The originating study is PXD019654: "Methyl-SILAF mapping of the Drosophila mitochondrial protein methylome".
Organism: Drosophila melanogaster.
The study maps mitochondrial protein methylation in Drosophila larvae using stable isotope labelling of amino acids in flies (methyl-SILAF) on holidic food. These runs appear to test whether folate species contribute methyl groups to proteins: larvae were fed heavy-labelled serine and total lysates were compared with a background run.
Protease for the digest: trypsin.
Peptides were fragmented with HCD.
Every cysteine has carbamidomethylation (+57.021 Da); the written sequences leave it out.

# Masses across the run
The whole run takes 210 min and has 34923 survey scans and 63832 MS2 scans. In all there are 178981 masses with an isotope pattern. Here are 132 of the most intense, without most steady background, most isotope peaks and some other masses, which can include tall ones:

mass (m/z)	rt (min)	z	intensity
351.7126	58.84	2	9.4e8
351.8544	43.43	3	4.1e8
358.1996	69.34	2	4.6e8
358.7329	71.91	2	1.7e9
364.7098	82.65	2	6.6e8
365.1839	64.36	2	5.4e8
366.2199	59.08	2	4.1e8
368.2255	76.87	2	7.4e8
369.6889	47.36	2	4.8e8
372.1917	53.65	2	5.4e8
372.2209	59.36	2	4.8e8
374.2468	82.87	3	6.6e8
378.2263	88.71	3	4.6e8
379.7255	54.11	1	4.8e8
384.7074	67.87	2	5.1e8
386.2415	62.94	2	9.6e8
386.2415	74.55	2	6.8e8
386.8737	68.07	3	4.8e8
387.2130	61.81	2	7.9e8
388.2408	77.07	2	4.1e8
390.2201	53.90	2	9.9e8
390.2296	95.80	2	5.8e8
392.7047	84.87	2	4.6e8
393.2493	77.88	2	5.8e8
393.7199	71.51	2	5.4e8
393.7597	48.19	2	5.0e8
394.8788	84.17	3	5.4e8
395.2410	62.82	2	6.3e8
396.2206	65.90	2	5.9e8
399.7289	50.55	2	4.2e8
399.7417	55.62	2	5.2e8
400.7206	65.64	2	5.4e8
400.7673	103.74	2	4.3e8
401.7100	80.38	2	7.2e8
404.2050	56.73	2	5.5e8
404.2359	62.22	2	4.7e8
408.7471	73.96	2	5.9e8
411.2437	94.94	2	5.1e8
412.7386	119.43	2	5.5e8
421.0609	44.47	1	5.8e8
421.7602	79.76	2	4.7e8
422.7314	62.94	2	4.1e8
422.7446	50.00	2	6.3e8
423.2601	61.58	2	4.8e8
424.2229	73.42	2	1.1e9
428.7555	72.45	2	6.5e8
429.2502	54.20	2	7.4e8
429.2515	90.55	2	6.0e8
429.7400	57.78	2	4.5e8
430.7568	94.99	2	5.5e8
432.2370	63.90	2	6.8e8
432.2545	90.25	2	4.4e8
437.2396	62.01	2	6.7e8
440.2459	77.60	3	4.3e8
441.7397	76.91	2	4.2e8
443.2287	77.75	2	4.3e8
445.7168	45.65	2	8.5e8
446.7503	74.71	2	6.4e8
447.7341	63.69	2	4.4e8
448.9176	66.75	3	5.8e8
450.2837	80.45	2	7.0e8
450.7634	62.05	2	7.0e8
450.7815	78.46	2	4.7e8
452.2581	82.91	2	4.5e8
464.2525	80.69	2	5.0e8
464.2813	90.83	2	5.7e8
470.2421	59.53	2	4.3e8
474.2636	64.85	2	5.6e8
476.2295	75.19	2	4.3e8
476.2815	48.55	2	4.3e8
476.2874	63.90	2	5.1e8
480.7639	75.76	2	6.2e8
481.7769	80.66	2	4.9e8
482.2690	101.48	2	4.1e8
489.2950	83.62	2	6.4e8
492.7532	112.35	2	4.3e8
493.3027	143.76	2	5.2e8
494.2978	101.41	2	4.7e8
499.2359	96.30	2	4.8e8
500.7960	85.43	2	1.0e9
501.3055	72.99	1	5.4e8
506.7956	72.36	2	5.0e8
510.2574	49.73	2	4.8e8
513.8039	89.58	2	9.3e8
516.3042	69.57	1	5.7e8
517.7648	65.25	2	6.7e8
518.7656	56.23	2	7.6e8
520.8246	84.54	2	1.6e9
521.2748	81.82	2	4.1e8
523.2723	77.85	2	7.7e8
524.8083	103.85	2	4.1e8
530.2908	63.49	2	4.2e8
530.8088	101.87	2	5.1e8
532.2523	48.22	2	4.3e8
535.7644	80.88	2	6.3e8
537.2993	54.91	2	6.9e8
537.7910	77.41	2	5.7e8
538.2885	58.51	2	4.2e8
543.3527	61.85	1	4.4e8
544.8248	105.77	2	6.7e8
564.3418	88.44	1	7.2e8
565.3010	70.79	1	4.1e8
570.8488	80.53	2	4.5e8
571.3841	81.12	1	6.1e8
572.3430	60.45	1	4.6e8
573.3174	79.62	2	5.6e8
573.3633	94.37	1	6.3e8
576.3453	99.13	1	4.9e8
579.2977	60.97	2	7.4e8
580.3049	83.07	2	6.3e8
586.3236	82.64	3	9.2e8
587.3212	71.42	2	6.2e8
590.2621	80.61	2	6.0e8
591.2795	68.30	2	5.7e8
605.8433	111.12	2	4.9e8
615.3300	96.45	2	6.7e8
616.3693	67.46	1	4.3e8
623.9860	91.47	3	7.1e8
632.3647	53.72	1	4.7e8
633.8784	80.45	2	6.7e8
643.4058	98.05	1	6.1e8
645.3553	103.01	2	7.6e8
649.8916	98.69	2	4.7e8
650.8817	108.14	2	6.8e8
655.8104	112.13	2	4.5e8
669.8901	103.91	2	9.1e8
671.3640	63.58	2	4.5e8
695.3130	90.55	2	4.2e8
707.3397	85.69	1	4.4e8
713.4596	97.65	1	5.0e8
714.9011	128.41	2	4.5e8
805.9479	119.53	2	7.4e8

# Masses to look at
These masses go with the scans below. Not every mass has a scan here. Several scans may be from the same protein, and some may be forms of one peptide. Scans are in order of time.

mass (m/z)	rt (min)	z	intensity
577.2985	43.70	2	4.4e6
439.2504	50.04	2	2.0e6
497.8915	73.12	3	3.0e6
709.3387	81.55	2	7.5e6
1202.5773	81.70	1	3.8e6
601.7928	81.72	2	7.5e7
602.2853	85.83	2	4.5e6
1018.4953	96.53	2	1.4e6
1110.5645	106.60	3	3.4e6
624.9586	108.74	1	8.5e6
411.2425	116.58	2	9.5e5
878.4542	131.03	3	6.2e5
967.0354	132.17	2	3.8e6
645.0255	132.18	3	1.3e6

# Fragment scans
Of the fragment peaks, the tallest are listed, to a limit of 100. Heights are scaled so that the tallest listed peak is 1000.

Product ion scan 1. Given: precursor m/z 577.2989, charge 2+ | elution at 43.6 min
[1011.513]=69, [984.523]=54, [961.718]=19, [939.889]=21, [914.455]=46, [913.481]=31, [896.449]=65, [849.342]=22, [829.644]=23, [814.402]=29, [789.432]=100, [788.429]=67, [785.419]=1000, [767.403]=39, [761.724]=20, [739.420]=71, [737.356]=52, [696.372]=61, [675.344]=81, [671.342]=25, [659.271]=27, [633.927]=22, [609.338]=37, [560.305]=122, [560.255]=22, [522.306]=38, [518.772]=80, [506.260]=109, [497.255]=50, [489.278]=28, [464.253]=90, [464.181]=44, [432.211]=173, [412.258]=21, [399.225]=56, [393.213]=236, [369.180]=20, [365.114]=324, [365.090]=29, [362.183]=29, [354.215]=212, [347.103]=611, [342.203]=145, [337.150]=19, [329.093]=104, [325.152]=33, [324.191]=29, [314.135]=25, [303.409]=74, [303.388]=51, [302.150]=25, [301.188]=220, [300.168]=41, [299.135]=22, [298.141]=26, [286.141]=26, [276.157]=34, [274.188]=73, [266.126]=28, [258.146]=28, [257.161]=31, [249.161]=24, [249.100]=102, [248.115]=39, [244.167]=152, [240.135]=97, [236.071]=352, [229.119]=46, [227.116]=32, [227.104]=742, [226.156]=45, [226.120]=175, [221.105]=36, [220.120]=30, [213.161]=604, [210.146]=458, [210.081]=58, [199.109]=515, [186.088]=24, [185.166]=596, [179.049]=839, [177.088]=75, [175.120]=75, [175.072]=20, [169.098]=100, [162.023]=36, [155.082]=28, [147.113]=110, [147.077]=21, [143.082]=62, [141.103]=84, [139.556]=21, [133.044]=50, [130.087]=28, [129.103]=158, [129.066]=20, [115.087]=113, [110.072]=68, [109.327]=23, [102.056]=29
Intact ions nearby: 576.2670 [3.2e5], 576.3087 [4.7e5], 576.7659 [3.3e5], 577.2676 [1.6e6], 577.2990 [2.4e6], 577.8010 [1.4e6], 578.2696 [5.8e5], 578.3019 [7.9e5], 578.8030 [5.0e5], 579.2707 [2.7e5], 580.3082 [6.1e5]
Ranking:
1. AAPEPQKPASSA [very strong]
Source protein: MICOS complex subunit (Mic26-27, Q9VEY5)
Ions assigned: 177.088 is y2 | 432.211 is y5 | 560.305 is y6 | 785.419 is y8 | 393.213 is y8++ | 914.455 is y9 | 1011.513 is y10 | 506.260 is y10++ | 143.082 is b2 | 240.135 is b3 | 369.180 is b4 | 671.342 is y7-NH3 | 767.403 is y8-H2O | 896.449 is y9-H2O | 497.255 is y10-H2O++ | 115.087 is a2 | 298.141 is APE internal | 354.215 is PQK internal | 522.306 is PQKPA internal | 609.338 is PQKPAS internal | 102.056 is immonium E

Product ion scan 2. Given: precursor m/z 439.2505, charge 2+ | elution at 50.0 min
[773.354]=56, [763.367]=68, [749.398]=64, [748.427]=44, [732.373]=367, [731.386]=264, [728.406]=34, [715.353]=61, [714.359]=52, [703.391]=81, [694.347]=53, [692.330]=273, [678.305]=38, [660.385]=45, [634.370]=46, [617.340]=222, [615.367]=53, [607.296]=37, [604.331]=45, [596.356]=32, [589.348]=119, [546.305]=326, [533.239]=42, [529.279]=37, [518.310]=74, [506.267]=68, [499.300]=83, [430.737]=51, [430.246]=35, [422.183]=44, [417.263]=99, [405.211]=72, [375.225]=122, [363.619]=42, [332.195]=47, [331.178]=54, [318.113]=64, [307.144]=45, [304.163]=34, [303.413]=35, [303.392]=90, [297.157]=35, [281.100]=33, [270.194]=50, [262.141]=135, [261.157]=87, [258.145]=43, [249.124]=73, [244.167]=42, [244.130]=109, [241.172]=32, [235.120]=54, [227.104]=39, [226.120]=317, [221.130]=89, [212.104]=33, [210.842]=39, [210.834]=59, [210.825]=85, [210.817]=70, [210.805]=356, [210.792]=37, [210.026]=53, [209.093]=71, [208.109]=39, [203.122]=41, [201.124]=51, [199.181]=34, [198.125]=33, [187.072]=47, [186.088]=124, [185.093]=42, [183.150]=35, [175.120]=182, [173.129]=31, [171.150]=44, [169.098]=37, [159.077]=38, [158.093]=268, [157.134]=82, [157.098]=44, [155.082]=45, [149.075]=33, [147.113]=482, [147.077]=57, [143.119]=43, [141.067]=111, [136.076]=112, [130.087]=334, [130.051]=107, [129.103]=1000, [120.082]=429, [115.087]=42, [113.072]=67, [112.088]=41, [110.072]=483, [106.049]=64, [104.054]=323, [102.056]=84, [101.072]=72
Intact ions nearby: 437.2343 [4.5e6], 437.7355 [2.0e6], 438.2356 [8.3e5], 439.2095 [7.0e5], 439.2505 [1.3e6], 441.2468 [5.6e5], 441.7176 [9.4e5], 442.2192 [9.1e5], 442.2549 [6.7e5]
Ranking:
1. RLFEANK [strong]
Source protein: Glyoxylate reductase/hydroxypyruvate reductase (CG1236, Q8MR05)
Ions assigned: 147.113 is y1 | 261.157 is y2 | 332.195 is y3 | 270.194 is b2 | 417.263 is b3 | 546.305 is b4 | 617.340 is b5 | 731.386 is b6 | 129.103 is y1-H2O | 130.087 is y1-NH3 | 244.130 is y2-NH3 | 529.279 is b4-NH3 | 714.359 is b6-NH3 | 518.310 is a4 | 589.348 is a5 | 703.391 is a6 | 430.246 is precursor-H2O++ | 430.737 is precursor-NH3++ | 102.056 is immonium E | 112.088 is immonium R-NH3 | 120.082 is immonium F

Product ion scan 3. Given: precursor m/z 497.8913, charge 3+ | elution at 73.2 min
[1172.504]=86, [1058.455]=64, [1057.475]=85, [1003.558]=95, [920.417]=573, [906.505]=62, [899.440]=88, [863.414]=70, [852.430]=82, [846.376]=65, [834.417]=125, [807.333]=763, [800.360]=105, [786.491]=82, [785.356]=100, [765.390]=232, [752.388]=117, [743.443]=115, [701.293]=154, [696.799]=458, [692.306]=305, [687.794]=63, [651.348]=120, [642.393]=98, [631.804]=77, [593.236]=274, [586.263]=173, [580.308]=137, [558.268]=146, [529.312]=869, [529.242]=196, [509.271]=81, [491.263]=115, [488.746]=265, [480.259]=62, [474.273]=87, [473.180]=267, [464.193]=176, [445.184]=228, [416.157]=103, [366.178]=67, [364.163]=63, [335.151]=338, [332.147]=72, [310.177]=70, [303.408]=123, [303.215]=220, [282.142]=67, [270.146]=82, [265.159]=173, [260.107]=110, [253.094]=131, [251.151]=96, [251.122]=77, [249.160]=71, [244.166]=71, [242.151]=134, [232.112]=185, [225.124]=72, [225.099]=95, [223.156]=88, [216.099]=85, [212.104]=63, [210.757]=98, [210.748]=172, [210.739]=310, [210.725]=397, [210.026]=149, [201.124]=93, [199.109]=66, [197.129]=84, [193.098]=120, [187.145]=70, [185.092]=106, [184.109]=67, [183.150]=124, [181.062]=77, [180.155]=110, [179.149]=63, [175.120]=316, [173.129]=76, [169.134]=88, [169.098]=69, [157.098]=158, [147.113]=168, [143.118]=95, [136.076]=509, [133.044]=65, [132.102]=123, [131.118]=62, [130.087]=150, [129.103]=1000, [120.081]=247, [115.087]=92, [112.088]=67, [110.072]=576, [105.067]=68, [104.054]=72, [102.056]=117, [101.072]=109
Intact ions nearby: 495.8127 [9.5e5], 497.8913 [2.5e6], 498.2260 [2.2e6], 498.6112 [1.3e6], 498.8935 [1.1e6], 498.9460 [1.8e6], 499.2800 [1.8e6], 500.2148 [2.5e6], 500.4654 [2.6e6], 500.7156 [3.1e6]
Ranking:
1. VGYDHIDVEECR [very strong]
Source protein: Glyoxylate reductase/hydroxypyruvate reductase (CG1236, Q8MR05)
Ions assigned: 175.120 is y1 | 335.151 is y2 | 464.193 is y3 | 593.236 is y4 | 692.306 is y5 | 807.333 is y6 | 920.417 is y7 | 1057.475 is y8 | 529.242 is y8++ | 1172.504 is y9 | 696.799 is y11++ | 157.098 is b2 | 800.360 is b7 | 687.794 is y11-H2O++ | 129.103 is a2 | 366.178 is DHI internal | 416.157 is YDH internal | 473.180 is GYDH internal | 102.056 is immonium E | 110.072 is immonium H | 112.088 is immonium R-NH3 | 133.044 is immonium C(cam) | 136.076 is immonium Y

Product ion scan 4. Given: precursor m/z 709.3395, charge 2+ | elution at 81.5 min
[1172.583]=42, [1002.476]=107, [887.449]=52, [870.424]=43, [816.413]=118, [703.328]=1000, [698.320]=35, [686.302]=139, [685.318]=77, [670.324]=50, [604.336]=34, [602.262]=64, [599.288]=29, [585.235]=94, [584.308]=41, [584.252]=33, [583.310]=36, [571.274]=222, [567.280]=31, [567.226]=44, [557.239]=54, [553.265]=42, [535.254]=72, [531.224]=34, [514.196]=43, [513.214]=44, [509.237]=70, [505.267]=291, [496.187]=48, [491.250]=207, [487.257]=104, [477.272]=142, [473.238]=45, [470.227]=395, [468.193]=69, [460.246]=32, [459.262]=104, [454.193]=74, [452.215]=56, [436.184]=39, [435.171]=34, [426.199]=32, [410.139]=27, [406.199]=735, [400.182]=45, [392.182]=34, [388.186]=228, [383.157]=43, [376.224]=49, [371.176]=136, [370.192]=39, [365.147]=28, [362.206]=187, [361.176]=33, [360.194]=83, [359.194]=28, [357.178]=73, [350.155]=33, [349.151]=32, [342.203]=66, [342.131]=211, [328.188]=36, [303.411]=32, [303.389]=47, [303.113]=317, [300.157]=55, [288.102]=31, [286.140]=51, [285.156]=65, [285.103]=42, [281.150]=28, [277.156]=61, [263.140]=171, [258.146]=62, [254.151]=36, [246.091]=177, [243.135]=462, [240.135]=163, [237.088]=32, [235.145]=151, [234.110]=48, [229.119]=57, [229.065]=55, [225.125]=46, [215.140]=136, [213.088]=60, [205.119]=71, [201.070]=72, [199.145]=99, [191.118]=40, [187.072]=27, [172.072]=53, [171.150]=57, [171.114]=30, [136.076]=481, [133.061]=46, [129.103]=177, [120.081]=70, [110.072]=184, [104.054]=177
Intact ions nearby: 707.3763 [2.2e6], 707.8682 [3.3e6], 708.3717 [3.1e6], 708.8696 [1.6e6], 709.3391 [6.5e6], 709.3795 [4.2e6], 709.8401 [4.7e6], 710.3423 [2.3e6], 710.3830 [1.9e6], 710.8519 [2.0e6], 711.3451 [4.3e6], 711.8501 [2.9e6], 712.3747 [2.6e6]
Ranking:
1. MNGLDAIPDEKTN [very strong]
Source protein: NADH dehydrogenase [ubiquinone] 1 alpha subcomplex subunit 1 (Q8SXW2)
Ions assigned: 133.061 is y1 | 234.110 is y2 | 362.206 is y3 | 491.250 is y4 | 703.328 is y6 | 816.413 is y7 | 887.449 is y8 | 1002.476 is y9 | 1172.583 is y11 | 246.091 is b2 | 303.113 is b3 | 531.224 is b5 | 602.262 is b6 | 473.238 is y4-H2O | 685.318 is y6-H2O | 686.302 is y6-NH3 | 870.424 is y8-NH3 | 229.065 is b2-NH3 | 285.103 is b3-H2O | 513.214 is b5-H2O | 514.196 is b5-NH3 | 584.252 is b6-H2O | 585.235 is b6-NH3 | 698.320 is b7-NH3 | 285.156 is NGL internal | 286.140 is GLD internal | 300.157 is LDA internal | 342.131 is PDE internal | 357.178 is GLDA internal | 359.194 is EKT internal | 400.182 is NGLD internal | 470.227 is PDEK internal | 571.274 is PDEKT internal | 104.054 is immonium M

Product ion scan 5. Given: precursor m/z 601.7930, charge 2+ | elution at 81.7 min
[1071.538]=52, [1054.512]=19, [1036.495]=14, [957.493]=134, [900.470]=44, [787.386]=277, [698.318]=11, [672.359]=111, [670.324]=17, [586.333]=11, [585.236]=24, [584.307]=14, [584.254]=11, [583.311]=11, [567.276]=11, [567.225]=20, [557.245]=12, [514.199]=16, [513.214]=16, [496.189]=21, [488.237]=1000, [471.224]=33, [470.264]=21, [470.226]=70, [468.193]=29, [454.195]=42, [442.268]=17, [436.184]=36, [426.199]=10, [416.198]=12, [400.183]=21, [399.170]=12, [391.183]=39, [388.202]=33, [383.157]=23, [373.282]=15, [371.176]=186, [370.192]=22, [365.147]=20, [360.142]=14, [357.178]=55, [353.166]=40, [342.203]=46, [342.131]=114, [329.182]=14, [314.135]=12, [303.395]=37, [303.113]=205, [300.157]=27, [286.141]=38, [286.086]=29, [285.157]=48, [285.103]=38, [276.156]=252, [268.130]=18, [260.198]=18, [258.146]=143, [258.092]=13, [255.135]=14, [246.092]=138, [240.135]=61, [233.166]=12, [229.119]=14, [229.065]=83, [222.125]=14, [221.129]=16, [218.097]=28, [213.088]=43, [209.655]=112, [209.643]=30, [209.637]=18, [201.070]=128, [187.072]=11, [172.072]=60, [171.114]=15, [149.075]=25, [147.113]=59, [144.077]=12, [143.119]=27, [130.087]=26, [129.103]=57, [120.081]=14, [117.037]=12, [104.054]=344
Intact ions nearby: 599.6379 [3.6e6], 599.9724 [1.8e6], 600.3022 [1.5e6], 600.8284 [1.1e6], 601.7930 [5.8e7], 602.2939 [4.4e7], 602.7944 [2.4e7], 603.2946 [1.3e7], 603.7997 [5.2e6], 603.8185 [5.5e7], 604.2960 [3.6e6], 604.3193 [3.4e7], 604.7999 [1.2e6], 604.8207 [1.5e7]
Compared with scan 4, this peptide measures about 215.09 Da lighter. Recurring here: scan 4's b2 and b3. Moved by the same mass: that scan's y3 to 147.113 (y1 here), y4 to 276.156 (y2 here), y6 to 488.237 (y4 here), y8 to 672.359 (y6 here), y9 to 787.386 (y7 here).
Ranking:
1. MNGLDAIPDEK [very strong]
Source protein: NADH dehydrogenase [ubiquinone] 1 alpha subcomplex subunit 1 (Q8SXW2)
Ions assigned: 147.113 is y1 | 276.156 is y2 | 391.183 is y3 | 488.237 is y4 | 672.359 is y6 | 787.386 is y7 | 900.470 is y8 | 957.493 is y9 | 1071.538 is y10 | 246.092 is b2 | 303.113 is b3 | 416.198 is b4 | 129.103 is y1-H2O | 130.087 is y1-NH3 | 258.146 is y2-H2O | 470.226 is y4-H2O | 583.311 is y5-H2O | 1054.512 is y10-NH3 | 229.065 is b2-NH3 | 285.103 is b3-H2O | 286.086 is b3-NH3 | 399.170 is b4-NH3 | 513.214 is b5-H2O | 514.199 is b5-NH3 | 584.254 is b6-H2O | 585.236 is b6-NH3 | 698.318 is b7-NH3 | 218.097 is a2 | 388.202 is a4 | 143.119 is GL-CO internal | 144.077 is NG-CO internal | 171.114 is GL internal | 172.072 is NG internal | 187.072 is DA internal | 213.088 is PD internal | 229.119 is LD internal | 285.157 is NGL internal | 286.141 is GLD internal | 300.157 is LDA internal | 342.131 is PDE internal | 357.178 is GLDA internal | 400.183 is NGLD internal | 104.054 is immonium M

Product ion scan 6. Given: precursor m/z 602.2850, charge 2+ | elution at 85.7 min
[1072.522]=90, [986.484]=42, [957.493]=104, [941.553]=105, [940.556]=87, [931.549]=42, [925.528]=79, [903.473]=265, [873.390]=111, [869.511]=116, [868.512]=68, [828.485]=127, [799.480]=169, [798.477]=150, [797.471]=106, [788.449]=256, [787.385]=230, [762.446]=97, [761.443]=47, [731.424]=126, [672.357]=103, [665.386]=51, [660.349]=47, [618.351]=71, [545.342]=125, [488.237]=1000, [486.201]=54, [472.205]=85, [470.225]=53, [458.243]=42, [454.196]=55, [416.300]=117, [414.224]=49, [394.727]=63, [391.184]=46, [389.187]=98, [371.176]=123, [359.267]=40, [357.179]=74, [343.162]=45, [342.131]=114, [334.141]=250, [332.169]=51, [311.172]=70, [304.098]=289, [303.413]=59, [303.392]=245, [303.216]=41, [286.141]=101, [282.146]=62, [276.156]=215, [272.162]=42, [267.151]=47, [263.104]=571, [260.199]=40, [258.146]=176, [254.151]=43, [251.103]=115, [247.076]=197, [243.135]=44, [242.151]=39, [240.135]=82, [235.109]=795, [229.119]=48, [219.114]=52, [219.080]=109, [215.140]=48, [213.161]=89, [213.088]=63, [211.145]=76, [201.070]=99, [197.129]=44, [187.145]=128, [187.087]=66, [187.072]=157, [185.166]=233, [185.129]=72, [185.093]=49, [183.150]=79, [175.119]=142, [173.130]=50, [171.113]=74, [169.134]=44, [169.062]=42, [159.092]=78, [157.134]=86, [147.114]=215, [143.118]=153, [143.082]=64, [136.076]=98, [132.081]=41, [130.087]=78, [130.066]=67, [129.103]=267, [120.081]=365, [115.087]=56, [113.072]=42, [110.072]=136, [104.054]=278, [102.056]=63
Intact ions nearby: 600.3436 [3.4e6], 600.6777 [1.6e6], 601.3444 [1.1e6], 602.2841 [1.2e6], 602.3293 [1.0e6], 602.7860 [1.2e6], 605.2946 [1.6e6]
Compared with scan 5, this peptide measures about 0.98 Da heavier. Shared peaks include scan 5's y1, y2, y3, y4, y6, y7 and y9. Moved by the same mass: scan 5's b2 to 247.076, b3 to 304.098, y10 to 1072.522.
Ranking:
1. MN[+0.9840]GLDAIPDEK [very strong]
Source protein: NADH dehydrogenase [ubiquinone] 1 alpha subcomplex subunit 1 (Q8SXW2)
Ions assigned: 147.114 is y1 | 276.156 is y2 | 391.184 is y3 | 488.237 is y4 | 672.357 is y6 | 787.385 is y7 | 957.493 is y9 | 1072.522 is y10 | 247.076 is b2 | 304.098 is b3 | 129.103 is y1-H2O | 130.087 is y1-NH3 | 258.146 is y2-H2O | 470.225 is y4-H2O | 219.080 is a2 | 286.141 is N[+0.9840]GL internal | 342.131 is PDE internal | 357.179 is GLDA internal | 102.056 is immonium E | 104.054 is immonium M

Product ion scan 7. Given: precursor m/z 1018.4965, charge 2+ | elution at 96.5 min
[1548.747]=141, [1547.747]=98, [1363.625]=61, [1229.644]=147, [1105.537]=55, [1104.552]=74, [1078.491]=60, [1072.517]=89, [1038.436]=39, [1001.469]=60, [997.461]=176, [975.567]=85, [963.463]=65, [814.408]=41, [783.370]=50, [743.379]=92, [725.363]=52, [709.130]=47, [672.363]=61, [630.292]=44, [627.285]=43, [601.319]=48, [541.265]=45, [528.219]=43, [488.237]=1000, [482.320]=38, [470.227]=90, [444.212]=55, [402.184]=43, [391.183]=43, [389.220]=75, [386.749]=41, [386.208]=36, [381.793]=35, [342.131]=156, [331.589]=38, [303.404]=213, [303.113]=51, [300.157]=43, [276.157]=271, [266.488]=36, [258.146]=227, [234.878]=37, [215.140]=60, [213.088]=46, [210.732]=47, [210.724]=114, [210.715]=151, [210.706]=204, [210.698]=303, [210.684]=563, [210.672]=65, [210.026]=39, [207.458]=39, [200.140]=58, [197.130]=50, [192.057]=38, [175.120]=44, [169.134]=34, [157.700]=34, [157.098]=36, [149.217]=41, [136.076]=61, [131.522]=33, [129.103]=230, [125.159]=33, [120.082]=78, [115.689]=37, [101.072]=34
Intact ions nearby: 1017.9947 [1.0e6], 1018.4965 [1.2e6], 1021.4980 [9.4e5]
Ranking:
1. LTDNPYKMN[+0.9840]GLDAIPDEK at M+1 [strong]
Source protein: NADH dehydrogenase [ubiquinone] 1 alpha subcomplex subunit 1 (Q8SXW2)
Ions assigned: 276.157 is y2 | 391.183 is y3 | 488.237 is y4 | 601.319 is y5 | 672.363 is y6 | 1072.517 is y10 | 215.140 is b2 | 444.212 is b4 | 541.265 is b5 | 963.463 is b8 | 1078.491 is b9 | 1363.625 is b12 | 1547.747 is b14 | 129.103 is y1-H2O | 258.146 is y2-H2O | 470.227 is y4-H2O | 197.130 is b2-H2O | 814.408 is b7-H2O | 300.157 is LDA internal | 342.131 is PDE internal | 389.220 is PYK internal | 136.076 is immonium Y | 1548.747 is b14 isotope

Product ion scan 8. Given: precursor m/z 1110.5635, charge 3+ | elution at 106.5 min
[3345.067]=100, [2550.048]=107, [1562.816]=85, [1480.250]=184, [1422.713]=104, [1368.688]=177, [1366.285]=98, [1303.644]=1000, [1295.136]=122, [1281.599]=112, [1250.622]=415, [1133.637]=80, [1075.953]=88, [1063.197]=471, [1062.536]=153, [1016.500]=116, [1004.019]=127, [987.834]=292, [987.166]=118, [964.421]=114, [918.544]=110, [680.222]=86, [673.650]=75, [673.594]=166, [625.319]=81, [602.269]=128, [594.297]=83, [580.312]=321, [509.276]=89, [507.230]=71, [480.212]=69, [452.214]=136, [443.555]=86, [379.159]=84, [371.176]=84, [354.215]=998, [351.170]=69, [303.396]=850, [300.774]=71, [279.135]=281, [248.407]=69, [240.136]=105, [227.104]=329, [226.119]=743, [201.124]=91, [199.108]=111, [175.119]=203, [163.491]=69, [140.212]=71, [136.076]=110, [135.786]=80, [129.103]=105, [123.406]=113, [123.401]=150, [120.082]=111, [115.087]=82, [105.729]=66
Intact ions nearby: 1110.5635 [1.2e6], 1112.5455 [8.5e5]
Ranking:
1. AAPEPQKPASSAADCSLVCRPSELPIYGSLR at M+2 [weak]
Source protein: MICOS complex subunit (Mic26-27, Q9VEY5), if the peptide is right
Ions assigned: 175.119 is y1 | 918.544 is y8 | 1004.019 is y17++ | 1303.644 is y24++ | 1480.250 is y27++ | 1062.536 is y29+++ | 240.136 is b3 | 594.297 is b6 | 1295.136 is y24-NH3++ | 1422.713 is y26-H2O++ | 351.170 is b4-H2O | 115.087 is a2 | 354.215 is PQK internal | 452.214 is PEPQ internal | 580.312 is PEPQK internal | 136.076 is immonium Y

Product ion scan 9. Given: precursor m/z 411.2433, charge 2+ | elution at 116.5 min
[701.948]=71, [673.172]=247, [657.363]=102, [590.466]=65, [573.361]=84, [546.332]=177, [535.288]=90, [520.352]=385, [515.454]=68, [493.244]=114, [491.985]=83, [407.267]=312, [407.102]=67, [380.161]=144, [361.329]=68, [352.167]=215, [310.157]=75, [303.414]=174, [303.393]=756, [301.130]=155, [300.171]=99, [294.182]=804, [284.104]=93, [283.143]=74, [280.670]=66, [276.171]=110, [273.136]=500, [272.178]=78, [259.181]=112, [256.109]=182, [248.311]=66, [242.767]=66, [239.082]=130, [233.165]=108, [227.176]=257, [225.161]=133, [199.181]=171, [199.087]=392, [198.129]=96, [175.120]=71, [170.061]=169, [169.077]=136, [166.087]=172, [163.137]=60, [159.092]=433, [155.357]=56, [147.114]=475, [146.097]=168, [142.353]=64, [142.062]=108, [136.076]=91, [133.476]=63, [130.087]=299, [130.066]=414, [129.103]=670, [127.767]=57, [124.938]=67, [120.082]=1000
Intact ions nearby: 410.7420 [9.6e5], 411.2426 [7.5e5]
Ranking: no peptide assigned

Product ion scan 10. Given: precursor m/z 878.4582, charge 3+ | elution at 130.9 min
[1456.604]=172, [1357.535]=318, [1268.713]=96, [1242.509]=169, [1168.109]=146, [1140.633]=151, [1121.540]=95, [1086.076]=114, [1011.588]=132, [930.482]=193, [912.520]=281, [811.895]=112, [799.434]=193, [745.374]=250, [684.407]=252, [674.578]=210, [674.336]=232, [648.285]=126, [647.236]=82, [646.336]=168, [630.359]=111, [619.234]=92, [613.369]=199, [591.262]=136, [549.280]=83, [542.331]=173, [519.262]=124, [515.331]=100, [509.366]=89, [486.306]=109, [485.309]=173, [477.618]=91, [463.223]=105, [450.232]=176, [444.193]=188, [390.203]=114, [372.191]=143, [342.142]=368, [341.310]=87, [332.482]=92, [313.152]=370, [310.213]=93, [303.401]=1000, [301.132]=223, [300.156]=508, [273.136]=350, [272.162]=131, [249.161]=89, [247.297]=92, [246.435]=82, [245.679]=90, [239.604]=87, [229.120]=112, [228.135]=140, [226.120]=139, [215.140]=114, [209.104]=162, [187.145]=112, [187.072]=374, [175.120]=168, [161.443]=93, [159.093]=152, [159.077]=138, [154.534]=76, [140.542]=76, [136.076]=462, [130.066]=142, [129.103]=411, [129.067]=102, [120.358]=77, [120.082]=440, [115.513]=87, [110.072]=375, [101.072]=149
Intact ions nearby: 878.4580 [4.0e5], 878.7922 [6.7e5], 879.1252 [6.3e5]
Ranking:
1. DALYCALTDKVDKEVLDAAGPQLK [very strong]
Source protein: Glyoxylate reductase/hydroxypyruvate reductase (CG1236, Q8MR05)
Ions assigned: 485.309 is y4 | 542.331 is y5 | 613.369 is y6 | 684.407 is y7 | 799.434 is y8 | 912.520 is y9 | 1011.588 is y10 | 1140.633 is y11 | 1086.076 is y20++ | 187.072 is b2 | 300.156 is b3 | 463.223 is b4 | 811.895 is b14++ | 129.103 is y1-H2O | 159.077 is a2 | 272.162 is a3 | 226.120 is AGP internal | 101.072 is immonium Q | 136.076 is immonium Y

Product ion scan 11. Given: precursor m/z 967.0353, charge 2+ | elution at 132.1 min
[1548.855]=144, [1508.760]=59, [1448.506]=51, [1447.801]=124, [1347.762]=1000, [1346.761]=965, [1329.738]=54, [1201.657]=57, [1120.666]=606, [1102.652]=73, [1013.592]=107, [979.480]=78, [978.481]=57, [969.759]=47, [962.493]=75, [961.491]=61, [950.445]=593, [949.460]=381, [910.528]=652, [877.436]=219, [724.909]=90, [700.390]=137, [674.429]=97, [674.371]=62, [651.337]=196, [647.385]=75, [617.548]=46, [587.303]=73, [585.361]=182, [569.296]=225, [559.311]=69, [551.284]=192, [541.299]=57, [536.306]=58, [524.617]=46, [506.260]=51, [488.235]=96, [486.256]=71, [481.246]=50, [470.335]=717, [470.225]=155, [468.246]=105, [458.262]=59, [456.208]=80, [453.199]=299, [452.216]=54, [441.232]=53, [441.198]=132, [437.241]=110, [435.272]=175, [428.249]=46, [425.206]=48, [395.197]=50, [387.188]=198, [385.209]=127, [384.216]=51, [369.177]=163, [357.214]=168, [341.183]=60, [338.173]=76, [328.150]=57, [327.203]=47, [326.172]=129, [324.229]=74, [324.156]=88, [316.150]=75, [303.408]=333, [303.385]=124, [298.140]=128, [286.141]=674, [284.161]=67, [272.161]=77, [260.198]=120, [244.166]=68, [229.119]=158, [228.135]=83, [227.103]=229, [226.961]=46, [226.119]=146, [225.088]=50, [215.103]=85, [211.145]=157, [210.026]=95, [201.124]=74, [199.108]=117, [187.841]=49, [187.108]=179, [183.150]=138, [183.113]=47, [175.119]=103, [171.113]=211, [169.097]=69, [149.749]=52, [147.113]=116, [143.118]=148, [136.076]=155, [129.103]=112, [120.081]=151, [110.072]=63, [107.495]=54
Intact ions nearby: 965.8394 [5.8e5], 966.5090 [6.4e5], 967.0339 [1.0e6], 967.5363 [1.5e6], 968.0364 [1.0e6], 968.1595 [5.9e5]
Ranking:
1. GLDVTTPEPLPIDDPLLK [very strong]
Source protein: Glyoxylate reductase/hydroxypyruvate reductase (CG1236, Q8MR05)
Ions assigned: 147.113 is y1 | 260.198 is y2 | 470.335 is y4 | 585.361 is y5 | 700.390 is y6 | 910.528 is y8 | 1120.666 is y10 | 1346.761 is y12 | 1447.801 is y13 | 1548.855 is y14 | 171.113 is b2 | 286.141 is b3 | 385.209 is b4 | 486.256 is b5 | 587.303 is b6 | 129.103 is y1-H2O | 1102.652 is y10-H2O | 1329.738 is y12-NH3 | 468.246 is b5-H2O | 569.296 is b6-H2O | 143.118 is a2 | 357.214 is a4 | 458.262 is a5 | 559.311 is a6 | 298.140 is DVT-H2O internal | 316.150 is DVT internal | 324.156 is PEP internal | 324.229 is LPI internal | 326.172 is PID internal | 328.150 is TPE internal | 425.206 is TPEP internal | 437.241 is PEPL internal | 441.198 is PIDD internal | 536.306 is PLPID internal | 651.337 is PLPIDD internal | 1347.762 is y12 isotope

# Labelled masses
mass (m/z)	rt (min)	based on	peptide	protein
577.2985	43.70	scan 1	AAPEPQKPASSA	Mic26-27
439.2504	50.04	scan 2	RLFEANK	Glyoxylate reductase/hydroxypyruvate reductase (Q8MR05)
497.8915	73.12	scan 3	VGYDHIDVEECR	Glyoxylate reductase/hydroxypyruvate reductase (Q8MR05)
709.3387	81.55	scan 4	MNGLDAIPDEKTN	NADH dehydrogenase [ubiquinone] 1 alpha subcomplex subunit 1 (Q8SXW2)
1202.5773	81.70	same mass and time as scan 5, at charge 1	MNGLDAIPDEK	NADH dehydrogenase [ubiquinone] 1 alpha subcomplex subunit 1 (Q8SXW2)
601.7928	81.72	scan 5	MNGLDAIPDEK	NADH dehydrogenase [ubiquinone] 1 alpha subcomplex subunit 1 (Q8SXW2)
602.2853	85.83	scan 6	MN[+0.9840]GLDAIPDEK	NADH dehydrogenase [ubiquinone] 1 alpha subcomplex subunit 1 (Q8SXW2)
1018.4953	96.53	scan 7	LTDNPYKMN[+0.9840]GLDAIPDEK at M+1	NADH dehydrogenase [ubiquinone] 1 alpha subcomplex subunit 1 (Q8SXW2)
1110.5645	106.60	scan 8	AAPEPQKPASSAADCSLVCRPSELPIYGSLR at M+2 (uncertain)	Mic26-27, if the peptide is right
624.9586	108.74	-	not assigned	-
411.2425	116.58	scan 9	not assigned	-
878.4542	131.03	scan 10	DALYCALTDKVDKEVLDAAGPQLK	Glyoxylate reductase/hydroxypyruvate reductase (Q8MR05)
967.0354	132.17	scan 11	GLDVTTPEPLPIDDPLLK	Glyoxylate reductase/hydroxypyruvate reductase (Q8MR05)
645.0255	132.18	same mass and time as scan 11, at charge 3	GLDVTTPEPLPIDDPLLK	Glyoxylate reductase/hydroxypyruvate reductase (Q8MR05)

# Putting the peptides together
- Scans 2, 3, 10 and 11: 4 peptides of Glyoxylate reductase/hydroxypyruvate reductase (CG1236, Q8MR05). These scans cover residues 87-110, 117-128, 159-165 and 301-318 of its 362 residues.
- Scans 4, 5, 6 and 7: 3 peptides of NADH dehydrogenase [ubiquinone] 1 alpha subcomplex subunit 1 (Q8SXW2). These scans cover residues 54-73 of its 73 residues.